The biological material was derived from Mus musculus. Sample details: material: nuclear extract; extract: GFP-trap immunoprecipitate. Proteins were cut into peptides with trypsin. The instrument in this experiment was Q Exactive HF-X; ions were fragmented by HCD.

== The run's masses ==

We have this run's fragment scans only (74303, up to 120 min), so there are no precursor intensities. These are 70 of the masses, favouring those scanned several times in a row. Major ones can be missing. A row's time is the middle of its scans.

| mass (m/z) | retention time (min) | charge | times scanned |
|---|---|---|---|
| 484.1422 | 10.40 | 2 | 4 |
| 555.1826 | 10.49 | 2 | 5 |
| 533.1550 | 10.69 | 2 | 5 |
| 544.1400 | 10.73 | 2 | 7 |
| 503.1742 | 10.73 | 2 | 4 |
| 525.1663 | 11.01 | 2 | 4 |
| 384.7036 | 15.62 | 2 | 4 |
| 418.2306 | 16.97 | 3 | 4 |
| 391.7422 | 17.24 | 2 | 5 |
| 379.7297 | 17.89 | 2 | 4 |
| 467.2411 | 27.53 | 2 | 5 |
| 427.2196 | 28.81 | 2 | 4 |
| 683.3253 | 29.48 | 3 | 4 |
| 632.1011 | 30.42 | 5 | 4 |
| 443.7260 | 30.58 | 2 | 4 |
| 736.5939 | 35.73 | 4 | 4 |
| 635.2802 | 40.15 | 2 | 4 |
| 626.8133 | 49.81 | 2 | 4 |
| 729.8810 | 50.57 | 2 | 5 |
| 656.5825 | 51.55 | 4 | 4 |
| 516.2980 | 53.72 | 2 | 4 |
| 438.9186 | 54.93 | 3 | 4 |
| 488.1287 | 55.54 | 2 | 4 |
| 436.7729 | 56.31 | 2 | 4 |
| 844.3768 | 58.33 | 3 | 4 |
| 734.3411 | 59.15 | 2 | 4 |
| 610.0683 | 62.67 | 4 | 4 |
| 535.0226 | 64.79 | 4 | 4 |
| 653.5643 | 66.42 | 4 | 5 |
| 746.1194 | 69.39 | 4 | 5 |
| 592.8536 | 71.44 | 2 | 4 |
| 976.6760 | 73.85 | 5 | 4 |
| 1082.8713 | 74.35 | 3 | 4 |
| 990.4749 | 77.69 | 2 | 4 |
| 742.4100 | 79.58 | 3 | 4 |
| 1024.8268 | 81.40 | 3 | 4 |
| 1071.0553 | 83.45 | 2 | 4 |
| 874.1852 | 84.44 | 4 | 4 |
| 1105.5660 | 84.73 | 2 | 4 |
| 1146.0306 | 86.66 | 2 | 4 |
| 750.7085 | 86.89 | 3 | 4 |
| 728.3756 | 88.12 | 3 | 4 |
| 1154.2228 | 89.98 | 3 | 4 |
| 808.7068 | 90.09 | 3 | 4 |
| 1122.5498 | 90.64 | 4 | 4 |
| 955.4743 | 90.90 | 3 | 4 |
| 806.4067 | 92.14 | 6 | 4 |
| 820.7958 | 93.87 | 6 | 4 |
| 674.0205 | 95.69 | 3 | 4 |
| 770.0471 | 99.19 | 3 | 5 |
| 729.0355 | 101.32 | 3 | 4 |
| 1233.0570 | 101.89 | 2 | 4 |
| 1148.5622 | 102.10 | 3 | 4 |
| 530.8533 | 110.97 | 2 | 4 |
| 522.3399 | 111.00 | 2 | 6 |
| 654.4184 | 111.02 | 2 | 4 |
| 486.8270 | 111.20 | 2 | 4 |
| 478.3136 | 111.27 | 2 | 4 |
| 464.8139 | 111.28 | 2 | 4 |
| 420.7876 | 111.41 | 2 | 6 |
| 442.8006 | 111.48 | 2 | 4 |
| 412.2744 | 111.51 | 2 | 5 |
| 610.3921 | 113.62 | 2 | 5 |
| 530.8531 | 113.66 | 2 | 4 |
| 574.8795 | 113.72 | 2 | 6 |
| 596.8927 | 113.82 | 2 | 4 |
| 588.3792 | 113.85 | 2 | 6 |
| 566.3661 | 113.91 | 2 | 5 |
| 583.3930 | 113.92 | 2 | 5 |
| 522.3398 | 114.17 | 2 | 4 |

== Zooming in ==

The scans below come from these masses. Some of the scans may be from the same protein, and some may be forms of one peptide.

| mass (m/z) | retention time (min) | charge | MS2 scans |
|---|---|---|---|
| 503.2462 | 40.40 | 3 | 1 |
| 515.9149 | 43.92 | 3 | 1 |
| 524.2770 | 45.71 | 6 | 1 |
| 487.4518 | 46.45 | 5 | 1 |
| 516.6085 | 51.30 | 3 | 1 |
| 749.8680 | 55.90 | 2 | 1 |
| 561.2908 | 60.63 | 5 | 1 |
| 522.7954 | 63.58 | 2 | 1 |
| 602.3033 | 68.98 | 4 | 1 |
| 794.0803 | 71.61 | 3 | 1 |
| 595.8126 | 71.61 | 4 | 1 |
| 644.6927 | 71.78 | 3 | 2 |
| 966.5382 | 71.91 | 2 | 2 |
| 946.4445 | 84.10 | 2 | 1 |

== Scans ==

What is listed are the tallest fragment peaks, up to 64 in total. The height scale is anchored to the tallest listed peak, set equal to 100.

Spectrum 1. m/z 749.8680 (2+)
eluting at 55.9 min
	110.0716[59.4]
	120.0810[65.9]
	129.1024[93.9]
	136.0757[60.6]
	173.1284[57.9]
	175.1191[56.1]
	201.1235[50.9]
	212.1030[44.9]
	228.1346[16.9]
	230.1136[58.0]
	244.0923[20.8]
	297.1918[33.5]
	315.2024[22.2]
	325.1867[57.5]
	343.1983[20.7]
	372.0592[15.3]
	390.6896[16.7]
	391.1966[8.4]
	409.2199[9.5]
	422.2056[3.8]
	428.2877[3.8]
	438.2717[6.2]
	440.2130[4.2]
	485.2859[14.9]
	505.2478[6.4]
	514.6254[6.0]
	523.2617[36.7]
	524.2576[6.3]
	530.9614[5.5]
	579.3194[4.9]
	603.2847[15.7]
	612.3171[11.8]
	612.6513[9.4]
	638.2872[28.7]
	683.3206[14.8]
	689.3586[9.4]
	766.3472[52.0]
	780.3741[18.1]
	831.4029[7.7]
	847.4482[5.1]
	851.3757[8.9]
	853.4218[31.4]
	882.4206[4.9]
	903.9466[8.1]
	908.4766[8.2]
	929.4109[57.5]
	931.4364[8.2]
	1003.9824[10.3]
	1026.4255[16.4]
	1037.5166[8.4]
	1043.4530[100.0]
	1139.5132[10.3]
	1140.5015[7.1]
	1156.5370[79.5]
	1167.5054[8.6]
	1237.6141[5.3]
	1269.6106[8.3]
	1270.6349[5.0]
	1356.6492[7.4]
Top hit: AASILNYQDNSFR [0.99]
From: Krueppel-like factor 10 (Klf10, O89091)
Peak labels: 120.0810 = F immonium; 136.0757 = Y immonium; 173.1284 = int. SI-CO; 175.1191 = y_1; 201.1235 = int. SI; 212.1030 = b_3-H2O; 228.1346 = int. LN; 230.1136 = b_3; 244.0923 = int. QD; 315.2024 = a_4; 325.1867 = b_4-H2O; 343.1983 = b_4; 391.1966 = int. LNY; 409.2199 = y_3; 438.2717 = b_5-H2O; 505.2478 = y_4-H2O; 523.2617 = y_4; 638.2872 = y_5; 766.3472 = y_6; 929.4109 = y_7; 1026.4255 = y_8-NH3; 1043.4530 = y_8; 1139.5132 = y_9-NH3; 1156.5370 = y_9; 1269.6106 = y_10; 1356.6492 = y_11

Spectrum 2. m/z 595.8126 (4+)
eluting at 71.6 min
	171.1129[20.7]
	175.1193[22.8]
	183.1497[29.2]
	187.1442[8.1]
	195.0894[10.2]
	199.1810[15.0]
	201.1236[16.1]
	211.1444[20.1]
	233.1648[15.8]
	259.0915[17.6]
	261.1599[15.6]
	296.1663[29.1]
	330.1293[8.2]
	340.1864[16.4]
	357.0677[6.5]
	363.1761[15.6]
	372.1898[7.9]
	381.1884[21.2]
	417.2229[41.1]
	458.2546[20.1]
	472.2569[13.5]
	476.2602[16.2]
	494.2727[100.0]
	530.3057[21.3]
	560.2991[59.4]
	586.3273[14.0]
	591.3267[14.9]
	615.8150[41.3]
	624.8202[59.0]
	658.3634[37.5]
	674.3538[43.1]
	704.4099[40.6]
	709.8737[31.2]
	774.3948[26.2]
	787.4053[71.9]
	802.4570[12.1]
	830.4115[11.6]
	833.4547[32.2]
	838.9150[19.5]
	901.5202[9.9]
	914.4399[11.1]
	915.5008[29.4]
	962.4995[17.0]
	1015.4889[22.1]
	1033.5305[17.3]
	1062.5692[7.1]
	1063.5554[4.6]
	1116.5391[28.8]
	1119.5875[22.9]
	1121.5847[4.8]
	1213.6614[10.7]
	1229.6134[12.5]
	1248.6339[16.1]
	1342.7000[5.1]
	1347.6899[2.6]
Top hit: GHSVLPLEEAVEGFKEQIQNR [0.99]
From: Zinc finger protein RFP (Trim27, Q62158)
Peak labels: 171.1129 = int. AV; 175.1193 = y_1; 183.1497 = int. LP-CO; 195.0894 = b_2; 211.1444 = int. LP; 259.0915 = int. EE; 296.1663 = b_6++; 330.1293 = int. EEA; 340.1864 = int. PLE; 363.1761 = b_4-H2O; 381.1884 = b_4; 417.2229 = y_3; 458.2546 = y_7++; 476.2602 = b_5-H2O; 494.2727 = b_5; 530.3057 = y_4; 560.2991 = y_9++; 591.3267 = b_6; 615.8150 = y_10-H2O++; 624.8202 = y_10++; 658.3634 = y_5; 674.3538 = y_11++; 704.4099 = b_7; 709.8737 = y_12++; 774.3948 = y_13++; 787.4053 = y_6; 833.4547 = b_8; 838.9150 = y_14++; 915.5008 = y_7; 962.4995 = b_9; 1033.5305 = b_10; 1062.5692 = y_8; 1119.5875 = y_9; 1248.6339 = y_10

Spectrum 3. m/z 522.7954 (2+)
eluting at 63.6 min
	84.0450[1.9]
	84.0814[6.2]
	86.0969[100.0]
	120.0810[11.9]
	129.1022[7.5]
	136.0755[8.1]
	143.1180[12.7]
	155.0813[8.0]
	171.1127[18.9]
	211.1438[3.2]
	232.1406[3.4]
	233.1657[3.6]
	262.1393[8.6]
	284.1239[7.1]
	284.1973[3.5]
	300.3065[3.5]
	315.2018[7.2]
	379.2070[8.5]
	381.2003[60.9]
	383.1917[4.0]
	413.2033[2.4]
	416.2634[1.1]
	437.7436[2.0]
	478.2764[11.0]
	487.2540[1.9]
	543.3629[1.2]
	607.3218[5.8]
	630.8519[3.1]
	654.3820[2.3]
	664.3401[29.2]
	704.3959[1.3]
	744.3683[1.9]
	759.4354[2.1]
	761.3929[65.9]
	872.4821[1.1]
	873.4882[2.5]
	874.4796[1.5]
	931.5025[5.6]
Top hit: LGLPGEVFGR [0.99]
From: Zinc finger protein ZIC 2 (Zic2, Q62520)
Peak labels: 84.0450 = E-H2O immonium; 86.0969 = L/I immonium; 120.0810 = F immonium; 143.1180 = a_2; 155.0813 = int. PG; 171.1127 = b_2; 211.1438 = int. LP; 232.1406 = y_2; 284.1239 = int. PGE; 284.1973 = b_3; 379.2070 = y_3; 381.2003 = y_7++; 383.1917 = int. PGEV; 437.7436 = y_8++; 478.2764 = y_4; 607.3218 = y_5; 664.3401 = y_6; 744.3683 = y_7-NH3; 761.3929 = y_7; 874.4796 = y_8; 931.5025 = y_9

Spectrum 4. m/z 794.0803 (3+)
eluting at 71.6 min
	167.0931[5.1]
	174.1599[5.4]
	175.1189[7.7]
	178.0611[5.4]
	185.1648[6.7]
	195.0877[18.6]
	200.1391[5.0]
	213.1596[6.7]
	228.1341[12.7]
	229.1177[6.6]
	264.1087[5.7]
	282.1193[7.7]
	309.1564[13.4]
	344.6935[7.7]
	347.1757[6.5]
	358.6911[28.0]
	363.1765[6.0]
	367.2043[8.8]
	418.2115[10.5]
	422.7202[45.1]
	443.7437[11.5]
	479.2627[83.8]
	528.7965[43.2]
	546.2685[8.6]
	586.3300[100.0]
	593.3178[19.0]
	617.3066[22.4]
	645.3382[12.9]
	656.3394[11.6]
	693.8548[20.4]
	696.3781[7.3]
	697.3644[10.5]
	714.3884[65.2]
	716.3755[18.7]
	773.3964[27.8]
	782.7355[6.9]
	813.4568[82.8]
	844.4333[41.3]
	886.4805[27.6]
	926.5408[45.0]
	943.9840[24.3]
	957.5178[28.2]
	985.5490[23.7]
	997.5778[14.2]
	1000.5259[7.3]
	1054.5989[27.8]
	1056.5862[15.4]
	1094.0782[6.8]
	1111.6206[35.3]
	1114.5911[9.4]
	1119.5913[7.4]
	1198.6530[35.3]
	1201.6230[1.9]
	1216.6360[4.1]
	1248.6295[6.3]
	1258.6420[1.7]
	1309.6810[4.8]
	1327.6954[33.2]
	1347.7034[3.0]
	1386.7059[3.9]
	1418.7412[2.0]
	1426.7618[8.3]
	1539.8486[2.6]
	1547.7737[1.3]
Same neutral mass as scan 2, in a different charge state and at about the same time. The peaks in common include scan 2's b_2, y_1, y_9 and y_10.
Top hit: GHSVLPLEEAVEGFKEQIQNR [0.90]
From: Zinc finger protein RFP (Trim27, Q62158)
Peak labels: 167.0931 = a_2; 175.1189 = y_1; 195.0877 = b_2; 264.1087 = b_3-H2O; 282.1193 = b_3; 363.1765 = b_4-H2O; 943.9840 = y_16++; 1000.5259 = y_17++; 1114.5911 = b_11-H2O; 1119.5913 = y_9; 1248.6295 = y_10; 1347.7034 = y_11; 1418.7412 = y_12; 1547.7737 = y_13

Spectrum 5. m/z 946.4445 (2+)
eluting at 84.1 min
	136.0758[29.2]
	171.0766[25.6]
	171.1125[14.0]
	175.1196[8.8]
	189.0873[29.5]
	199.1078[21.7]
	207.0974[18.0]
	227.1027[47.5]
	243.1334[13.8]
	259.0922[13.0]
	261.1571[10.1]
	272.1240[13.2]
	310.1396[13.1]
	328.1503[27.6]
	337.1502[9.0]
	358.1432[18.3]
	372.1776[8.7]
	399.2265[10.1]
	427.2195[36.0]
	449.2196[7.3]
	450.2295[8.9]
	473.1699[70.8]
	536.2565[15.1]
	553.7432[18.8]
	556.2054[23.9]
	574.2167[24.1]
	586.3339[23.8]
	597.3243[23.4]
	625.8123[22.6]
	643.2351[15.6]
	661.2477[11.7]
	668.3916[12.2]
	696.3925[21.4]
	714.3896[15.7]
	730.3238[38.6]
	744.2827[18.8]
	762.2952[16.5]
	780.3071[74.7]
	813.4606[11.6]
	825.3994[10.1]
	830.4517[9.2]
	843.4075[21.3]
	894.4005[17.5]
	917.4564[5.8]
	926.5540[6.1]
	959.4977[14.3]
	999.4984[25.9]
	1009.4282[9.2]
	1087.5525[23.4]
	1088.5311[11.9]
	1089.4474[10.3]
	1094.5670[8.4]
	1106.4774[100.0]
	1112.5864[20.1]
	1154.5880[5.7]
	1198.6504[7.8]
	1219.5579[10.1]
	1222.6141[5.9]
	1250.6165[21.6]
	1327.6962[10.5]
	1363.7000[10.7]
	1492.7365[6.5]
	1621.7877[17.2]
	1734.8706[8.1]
Top hit: LGVPTEVSTDIPEMDTST [0.90]
From: Zinc finger protein 593 (Znf593, Q9DB42)
Peak labels: 171.1125 = b_2; 189.0873 = y_2-H2O; 207.0974 = y_2; 310.1396 = int. PTE-H2O; 328.1503 = int. PTE; 358.1432 = int. PEM; 427.2195 = int. VPTE; 473.1699 = int. PEMD; 574.2167 = int. PEMDT; 597.3243 = b_6; 661.2477 = int. PEMDTS; 696.3925 = b_7; 762.2952 = y_7-H2O; 780.3071 = y_7; 999.4984 = b_10; 1094.5670 = b_11-H2O; 1112.5864 = b_11

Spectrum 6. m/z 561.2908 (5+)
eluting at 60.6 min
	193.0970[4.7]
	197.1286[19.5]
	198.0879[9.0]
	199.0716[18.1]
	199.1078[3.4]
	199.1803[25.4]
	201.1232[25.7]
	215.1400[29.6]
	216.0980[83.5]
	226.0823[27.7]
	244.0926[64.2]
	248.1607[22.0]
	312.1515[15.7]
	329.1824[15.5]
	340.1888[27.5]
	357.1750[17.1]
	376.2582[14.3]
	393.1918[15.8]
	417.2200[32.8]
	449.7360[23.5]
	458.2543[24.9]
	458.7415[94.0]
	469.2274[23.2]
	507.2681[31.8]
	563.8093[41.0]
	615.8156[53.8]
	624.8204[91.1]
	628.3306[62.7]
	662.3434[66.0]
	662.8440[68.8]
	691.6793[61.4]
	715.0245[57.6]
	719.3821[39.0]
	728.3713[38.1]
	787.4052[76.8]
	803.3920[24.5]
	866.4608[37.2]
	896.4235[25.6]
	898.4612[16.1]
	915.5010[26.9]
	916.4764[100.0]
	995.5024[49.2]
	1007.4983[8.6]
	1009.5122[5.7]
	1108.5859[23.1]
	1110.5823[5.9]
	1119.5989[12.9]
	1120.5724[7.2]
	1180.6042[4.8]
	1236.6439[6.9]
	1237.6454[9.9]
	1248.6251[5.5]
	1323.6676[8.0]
Compared with scan 2, the neutral mass is about 422.20 Da heavier. Recurring here: scan 2's y_3, y_6, y_7, y_7++, y_9, y_10 and y_10++. Moved by the same mass, divided by the ion's charge: scan 2's b_4 to 803.3920 (b_7 here), b_5 to 916.4764 (b_8 here), b_6++ to 507.2681 (b_9++ here).
Top hit: EHRGHSVLPLEEAVEGFKEQIQNR [0.90]
From: Zinc finger protein RFP (Trim27, Q62158)
Peak labels: 340.1888 = int. PLE; 393.1918 = b_7-H2O++; 417.2200 = y_3; 449.7360 = b_8-H2O++; 458.2543 = y_7++; 458.7415 = b_8++; 469.2274 = int. PLEE; 507.2681 = b_9++; 563.8093 = b_10++; 615.8156 = y_10-H2O++; 624.8204 = y_10++; 628.3306 = b_11++; 728.3713 = b_13++; 787.4052 = y_6; 803.3920 = b_7; 898.4612 = b_8-H2O; 915.5010 = y_7; 916.4764 = b_8; 1119.5989 = y_9; 1237.6454 = b_11-H2O; 1248.6251 = y_10
Probable second peptide in the scan: NEISGALEDDFLKTK (3+, m/z 560.62): 244.0926 = b_2; 248.1607 = y_2; 357.1750 = b_3; 376.2582 = y_3; 866.4608 = y_7; 995.5024 = y_8; 1108.5859 = y_9; 1236.6439 = y_11

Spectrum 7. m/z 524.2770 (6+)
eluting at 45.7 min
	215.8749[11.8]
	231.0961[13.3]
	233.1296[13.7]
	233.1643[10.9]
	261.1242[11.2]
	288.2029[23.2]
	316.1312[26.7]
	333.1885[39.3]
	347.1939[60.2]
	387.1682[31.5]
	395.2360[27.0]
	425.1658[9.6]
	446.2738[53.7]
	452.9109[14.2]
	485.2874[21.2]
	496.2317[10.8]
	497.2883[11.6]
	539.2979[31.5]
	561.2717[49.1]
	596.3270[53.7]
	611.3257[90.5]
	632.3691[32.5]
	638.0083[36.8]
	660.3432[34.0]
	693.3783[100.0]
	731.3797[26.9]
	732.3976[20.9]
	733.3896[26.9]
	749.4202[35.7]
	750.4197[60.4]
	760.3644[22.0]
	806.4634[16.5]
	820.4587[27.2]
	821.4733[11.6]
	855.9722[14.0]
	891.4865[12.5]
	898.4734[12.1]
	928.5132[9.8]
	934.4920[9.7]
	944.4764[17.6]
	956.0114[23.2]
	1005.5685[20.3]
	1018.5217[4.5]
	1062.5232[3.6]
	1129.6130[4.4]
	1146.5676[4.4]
Top hit: ELRPQGLPRPKPEPDAEPDPDLPGGGLHR [0.90]
From: Zinc finger protein 593 (Znf593, Q9DB42)
Peak labels: 233.1296 = y_4-NH3++; 347.1939 = y_7++; 425.1658 = int. PDPD; 596.3270 = y_6; 693.3783 = y_7; 806.4634 = y_8; 855.9722 = b_15++; 891.4865 = b_16++; 956.0114 = b_17++

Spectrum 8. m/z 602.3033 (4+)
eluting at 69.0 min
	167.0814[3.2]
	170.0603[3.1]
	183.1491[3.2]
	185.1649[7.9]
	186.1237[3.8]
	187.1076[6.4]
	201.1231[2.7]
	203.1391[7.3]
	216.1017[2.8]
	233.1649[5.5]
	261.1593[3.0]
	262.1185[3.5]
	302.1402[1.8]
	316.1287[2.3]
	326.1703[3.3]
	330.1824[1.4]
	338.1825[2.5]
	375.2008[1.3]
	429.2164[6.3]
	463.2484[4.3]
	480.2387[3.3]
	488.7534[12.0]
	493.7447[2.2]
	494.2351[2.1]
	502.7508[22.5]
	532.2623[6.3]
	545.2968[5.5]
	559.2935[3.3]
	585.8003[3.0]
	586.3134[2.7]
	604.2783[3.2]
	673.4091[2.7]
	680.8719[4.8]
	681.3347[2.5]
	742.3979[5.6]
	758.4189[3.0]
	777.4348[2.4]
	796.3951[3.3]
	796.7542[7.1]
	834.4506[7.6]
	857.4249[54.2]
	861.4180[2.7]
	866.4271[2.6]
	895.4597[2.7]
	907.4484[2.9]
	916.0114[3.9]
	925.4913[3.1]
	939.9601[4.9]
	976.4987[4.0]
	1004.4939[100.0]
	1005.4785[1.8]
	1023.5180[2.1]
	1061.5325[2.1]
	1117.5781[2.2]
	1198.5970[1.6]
Top hit: IVWEFEQLYHSLKEHEYR [0.99]
From: Zinc finger protein RFP (Trim27, Q62158)
Peak labels: 185.1649 = a_2; 201.1231 = int. SL; 316.1287 = int. WE; 338.1825 = y_2; 604.2783 = y_4; 681.3347 = y_10++; 857.4249 = y_13-H2O++; 861.4180 = y_6; 866.4271 = y_13++; 939.9601 = y_14++; 1061.5325 = y_8; 1198.5970 = y_9

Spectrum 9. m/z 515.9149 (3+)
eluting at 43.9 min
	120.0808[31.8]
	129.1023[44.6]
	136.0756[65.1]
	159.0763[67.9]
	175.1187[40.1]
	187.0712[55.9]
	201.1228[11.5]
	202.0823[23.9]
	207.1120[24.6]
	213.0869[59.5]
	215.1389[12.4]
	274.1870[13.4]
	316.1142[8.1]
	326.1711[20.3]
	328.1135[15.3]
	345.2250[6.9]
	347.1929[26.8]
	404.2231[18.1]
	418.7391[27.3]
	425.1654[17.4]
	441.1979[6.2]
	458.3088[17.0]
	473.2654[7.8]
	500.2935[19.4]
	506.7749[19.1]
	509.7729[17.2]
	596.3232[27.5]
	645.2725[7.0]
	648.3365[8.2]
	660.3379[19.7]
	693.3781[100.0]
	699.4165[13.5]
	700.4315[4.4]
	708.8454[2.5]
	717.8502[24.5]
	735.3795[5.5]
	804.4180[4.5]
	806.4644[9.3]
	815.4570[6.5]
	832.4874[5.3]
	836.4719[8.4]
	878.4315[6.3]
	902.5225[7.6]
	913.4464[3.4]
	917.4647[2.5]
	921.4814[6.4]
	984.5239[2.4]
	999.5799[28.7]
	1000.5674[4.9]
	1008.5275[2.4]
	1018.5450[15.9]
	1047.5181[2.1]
Against scan 7, the neutral mass is about 1594.90 Da lighter. The peaks in common include that scan's y_6, y_7, y_7++ and y_8.
Top hit: DAEPDPDLPGGGLHR [0.99]
From: Zinc finger protein 593 (Znf593, Q9DB42)
Peak labels: 159.0763 = a_2; 175.1187 = y_1; 187.0712 = b_2; 316.1142 = b_3; 326.1711 = int. PDL; 328.1135 = int. DPD; 347.1929 = y_7++; 425.1654 = int. PDPD; 441.1979 = int. DPDL; 509.7729 = y_10++; 596.3232 = y_6; 693.3781 = y_7; 806.4644 = y_8; 921.4814 = y_9; 1018.5450 = y_10

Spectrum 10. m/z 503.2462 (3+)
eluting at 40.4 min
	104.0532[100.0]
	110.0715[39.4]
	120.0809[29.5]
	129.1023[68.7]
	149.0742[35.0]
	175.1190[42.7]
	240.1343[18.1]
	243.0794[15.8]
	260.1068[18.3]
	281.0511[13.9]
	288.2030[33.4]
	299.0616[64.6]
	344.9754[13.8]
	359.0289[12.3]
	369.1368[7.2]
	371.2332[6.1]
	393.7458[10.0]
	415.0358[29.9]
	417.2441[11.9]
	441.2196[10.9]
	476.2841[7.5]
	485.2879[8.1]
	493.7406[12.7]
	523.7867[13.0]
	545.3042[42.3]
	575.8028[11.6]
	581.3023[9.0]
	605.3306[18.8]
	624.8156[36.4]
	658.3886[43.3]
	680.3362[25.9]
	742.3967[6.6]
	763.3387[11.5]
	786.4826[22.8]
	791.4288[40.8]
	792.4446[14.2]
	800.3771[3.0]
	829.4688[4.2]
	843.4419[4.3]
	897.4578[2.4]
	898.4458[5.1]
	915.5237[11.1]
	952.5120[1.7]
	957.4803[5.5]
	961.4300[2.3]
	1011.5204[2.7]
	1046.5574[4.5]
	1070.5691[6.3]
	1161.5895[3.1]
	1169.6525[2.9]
Top hit: MQSDMEKIQELR [0.99]
From: Zinc finger protein RFP (Trim27, Q62158)
Peak labels: 104.0532 = M immonium; 175.1190 = y_1; 243.0794 = b_2-NH3; 260.1068 = b_2; 288.2030 = y_2; 393.7458 = y_6++; 417.2441 = y_3; 523.7867 = y_8++; 545.3042 = y_4; 581.3023 = y_9++; 624.8156 = y_10++; 658.3886 = y_5; 680.3362 = y_11-NH3++; 786.4826 = y_6; 915.5237 = y_7; 1046.5574 = y_8; 1161.5895 = y_9

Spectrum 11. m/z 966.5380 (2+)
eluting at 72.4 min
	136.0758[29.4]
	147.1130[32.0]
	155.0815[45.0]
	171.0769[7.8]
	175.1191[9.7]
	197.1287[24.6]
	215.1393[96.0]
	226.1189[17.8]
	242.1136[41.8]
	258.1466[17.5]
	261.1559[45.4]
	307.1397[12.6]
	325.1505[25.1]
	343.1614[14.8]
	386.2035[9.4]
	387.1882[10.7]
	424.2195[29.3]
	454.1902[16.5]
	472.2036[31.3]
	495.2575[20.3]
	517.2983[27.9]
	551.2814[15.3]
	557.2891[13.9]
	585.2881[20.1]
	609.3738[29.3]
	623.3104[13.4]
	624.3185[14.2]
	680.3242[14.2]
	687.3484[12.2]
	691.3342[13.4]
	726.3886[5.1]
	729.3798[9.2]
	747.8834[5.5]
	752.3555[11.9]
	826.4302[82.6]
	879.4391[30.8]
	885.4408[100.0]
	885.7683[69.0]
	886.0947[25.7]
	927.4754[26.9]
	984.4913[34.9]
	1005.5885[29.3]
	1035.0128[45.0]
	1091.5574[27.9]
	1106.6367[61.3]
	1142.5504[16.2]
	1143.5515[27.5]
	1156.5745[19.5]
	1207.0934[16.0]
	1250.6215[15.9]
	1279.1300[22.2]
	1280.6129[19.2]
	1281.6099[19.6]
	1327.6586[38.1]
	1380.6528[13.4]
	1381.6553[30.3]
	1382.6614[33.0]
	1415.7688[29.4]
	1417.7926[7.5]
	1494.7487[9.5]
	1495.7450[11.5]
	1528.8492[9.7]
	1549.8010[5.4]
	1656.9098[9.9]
Top hit: IRIPEPWITPPDLQEK [0.99]
From: Zinc finger protein RFP (Trim27, Q62158)
Peak labels: 147.1130 = y_1; 258.1466 = y_2-H2O; 386.2035 = y_3-H2O; 387.1882 = y_3-NH3; 517.2983 = y_4; 551.2814 = int. PPDLQ; 609.3738 = b_5; 680.3242 = int. PPDLQE; 729.3798 = y_6; 826.4302 = y_7; 927.4754 = y_8; 1005.5885 = b_8; 1106.6367 = b_9; 1415.7688 = b_12; 1528.8492 = b_13; 1549.8010 = y_13; 1656.9098 = b_14

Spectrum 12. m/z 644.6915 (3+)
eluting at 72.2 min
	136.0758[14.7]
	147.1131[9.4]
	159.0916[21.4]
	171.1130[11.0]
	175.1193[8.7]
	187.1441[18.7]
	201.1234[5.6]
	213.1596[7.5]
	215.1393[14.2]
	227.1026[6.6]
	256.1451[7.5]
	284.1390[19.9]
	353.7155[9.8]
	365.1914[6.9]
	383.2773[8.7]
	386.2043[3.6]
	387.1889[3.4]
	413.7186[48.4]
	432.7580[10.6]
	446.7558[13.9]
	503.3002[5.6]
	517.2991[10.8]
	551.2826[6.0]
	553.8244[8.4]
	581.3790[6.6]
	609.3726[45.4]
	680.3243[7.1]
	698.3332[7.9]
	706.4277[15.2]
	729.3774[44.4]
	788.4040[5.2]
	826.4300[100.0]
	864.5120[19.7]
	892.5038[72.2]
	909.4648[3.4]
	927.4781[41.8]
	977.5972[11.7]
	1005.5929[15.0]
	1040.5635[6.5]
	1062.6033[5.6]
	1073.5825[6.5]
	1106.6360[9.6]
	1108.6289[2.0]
Same neutral mass as scan 11, in a different charge state and at about the same time. The peaks in common include that scan's b_5, b_8, b_9, y_1, y_4, y_6, y_7 and y_8.
Top hit: IRIPEPWITPPDLQEK [0.99]
From: Zinc finger protein RFP (Trim27, Q62158)
Peak labels: 147.1131 = y_1; 159.0916 = W immonium; 187.1441 = int. IT-CO; 215.1393 = int. IT; 227.1026 = int. PE; 256.1451 = int. PW-CO; 284.1390 = int. PW; 353.7155 = b_6++; 365.1914 = y_6++; 383.2773 = b_3; 386.2043 = y_3-H2O; 387.1889 = y_3-NH3; 413.7186 = y_7++; 446.7558 = b_7++; 503.3002 = b_8++; 517.2991 = y_4; 551.2826 = int. PPDLQ; 553.8244 = b_9++; 581.3790 = a_5; 609.3726 = b_5; 680.3243 = int. PPDLQE; 706.4277 = b_6; 729.3774 = y_6; 826.4300 = y_7; 864.5120 = a_7; 892.5038 = b_7; 909.4648 = y_8-H2O; 927.4781 = y_8; 977.5972 = a_8; 1005.5929 = b_8; 1040.5635 = y_9; 1106.6360 = b_9

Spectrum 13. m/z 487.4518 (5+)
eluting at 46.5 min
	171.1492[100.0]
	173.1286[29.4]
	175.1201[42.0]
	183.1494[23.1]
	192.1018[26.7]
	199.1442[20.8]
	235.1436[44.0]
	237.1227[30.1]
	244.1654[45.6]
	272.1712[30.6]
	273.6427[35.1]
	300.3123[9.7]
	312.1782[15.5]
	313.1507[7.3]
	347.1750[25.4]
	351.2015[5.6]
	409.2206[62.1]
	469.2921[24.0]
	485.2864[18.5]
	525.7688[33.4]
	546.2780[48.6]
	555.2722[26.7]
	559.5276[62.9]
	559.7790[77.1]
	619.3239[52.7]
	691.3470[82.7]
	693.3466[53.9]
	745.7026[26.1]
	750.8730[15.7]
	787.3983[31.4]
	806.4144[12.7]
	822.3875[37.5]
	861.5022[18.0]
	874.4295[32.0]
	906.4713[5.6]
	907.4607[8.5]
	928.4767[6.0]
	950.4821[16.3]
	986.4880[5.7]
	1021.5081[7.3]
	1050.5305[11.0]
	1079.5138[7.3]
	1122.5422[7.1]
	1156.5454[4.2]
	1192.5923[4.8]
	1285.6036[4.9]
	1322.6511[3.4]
Top hit: VVYTDHQRLELEKEFHFSR [0.99]
From: Homeobox protein CDX-2 (Cdx2, P43241)
Peak labels: 171.1492 = a_2; 175.1201 = y_1; 199.1442 = b_2; 273.6427 = y_4++; 347.1750 = y_5++; 409.2206 = y_3; 546.2780 = y_4; 619.3239 = y_14+++; 691.3470 = y_16+++; 693.3466 = y_5; 745.7026 = y_17+++; 787.3983 = y_12-NH3++; 822.3875 = y_6; 928.4767 = y_14++; 950.4821 = y_7; 1079.5138 = y_8

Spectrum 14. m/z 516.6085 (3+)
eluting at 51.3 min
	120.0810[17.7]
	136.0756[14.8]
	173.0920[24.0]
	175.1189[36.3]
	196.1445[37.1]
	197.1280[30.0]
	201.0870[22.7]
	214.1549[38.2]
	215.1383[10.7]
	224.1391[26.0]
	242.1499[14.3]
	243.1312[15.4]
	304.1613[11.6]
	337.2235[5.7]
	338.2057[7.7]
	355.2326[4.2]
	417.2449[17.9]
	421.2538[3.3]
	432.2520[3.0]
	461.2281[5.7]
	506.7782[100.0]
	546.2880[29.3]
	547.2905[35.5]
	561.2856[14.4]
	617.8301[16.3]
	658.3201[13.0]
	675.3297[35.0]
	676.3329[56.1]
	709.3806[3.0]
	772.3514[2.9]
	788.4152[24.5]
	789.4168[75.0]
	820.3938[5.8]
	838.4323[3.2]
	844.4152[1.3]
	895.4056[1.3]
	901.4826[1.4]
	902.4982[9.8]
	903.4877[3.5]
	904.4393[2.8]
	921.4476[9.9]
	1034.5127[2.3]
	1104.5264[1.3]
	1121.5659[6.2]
Top hit: AELLSLTQMEREK [0.90]
From: Zinc finger protein RFP (Trim27, Q62158)
Peak labels: 173.0920 = a_2; 201.0870 = b_2; 432.2520 = y_3; 461.2281 = y_7++; 561.2856 = y_9++; 617.8301 = y_10++; 820.3938 = y_6; 921.4476 = y_7; 1104.5264 = y_9-NH3; 1121.5659 = y_9
Probable second peptide in the scan: QLLEELER (2+, m/z 515.28): 175.1189 = y_1; 242.1499 = b_2; 304.1613 = y_2; 355.2326 = b_3; 417.2449 = y_3; 546.2880 = y_4; 675.3297 = y_5; 788.4152 = y_6

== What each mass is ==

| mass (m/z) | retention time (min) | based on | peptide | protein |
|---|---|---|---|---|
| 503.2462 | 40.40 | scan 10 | MQSDMEKIQELR | Trim27 |
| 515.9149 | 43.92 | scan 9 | DAEPDPDLPGGGLHR | Znf593 |
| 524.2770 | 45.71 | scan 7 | ELRPQGLPRPKPEPDAEPDPDLPGGGLHR | Znf593 |
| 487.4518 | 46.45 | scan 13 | VVYTDHQRLELEKEFHFSR | Cdx2 |
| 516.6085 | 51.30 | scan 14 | AELLSLTQMEREK | Trim27 |
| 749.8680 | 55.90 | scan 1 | AASILNYQDNSFR | Klf10 |
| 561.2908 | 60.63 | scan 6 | EHRGHSVLPLEEAVEGFKEQIQNR | Trim27 |
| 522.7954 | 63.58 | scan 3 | LGLPGEVFGR | Zic2 |
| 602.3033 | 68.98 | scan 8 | IVWEFEQLYHSLKEHEYR | Trim27 |
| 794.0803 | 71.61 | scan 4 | GHSVLPLEEAVEGFKEQIQNR | Trim27 |
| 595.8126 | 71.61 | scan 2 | GHSVLPLEEAVEGFKEQIQNR | Trim27 |
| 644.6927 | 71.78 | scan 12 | IRIPEPWITPPDLQEK | Trim27 |
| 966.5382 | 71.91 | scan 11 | IRIPEPWITPPDLQEK | Trim27 |
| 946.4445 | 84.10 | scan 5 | LGVPTEVSTDIPEMDTST | Znf593 |

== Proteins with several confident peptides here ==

- Scans 2, 4, 6, 8, 10, 11, 12 and 14: 6 peptides of Zinc finger protein RFP (Trim27, Q62158). These scans cover residues 123-146, 169-199, 261-276 and 298-309 of its 513 residues.
- Scans 5, 7 and 9: 3 peptides of Zinc finger protein 593 (Znf593, Q9DB42). These scans cover residues 34-62 and 117-134 of its 134 residues.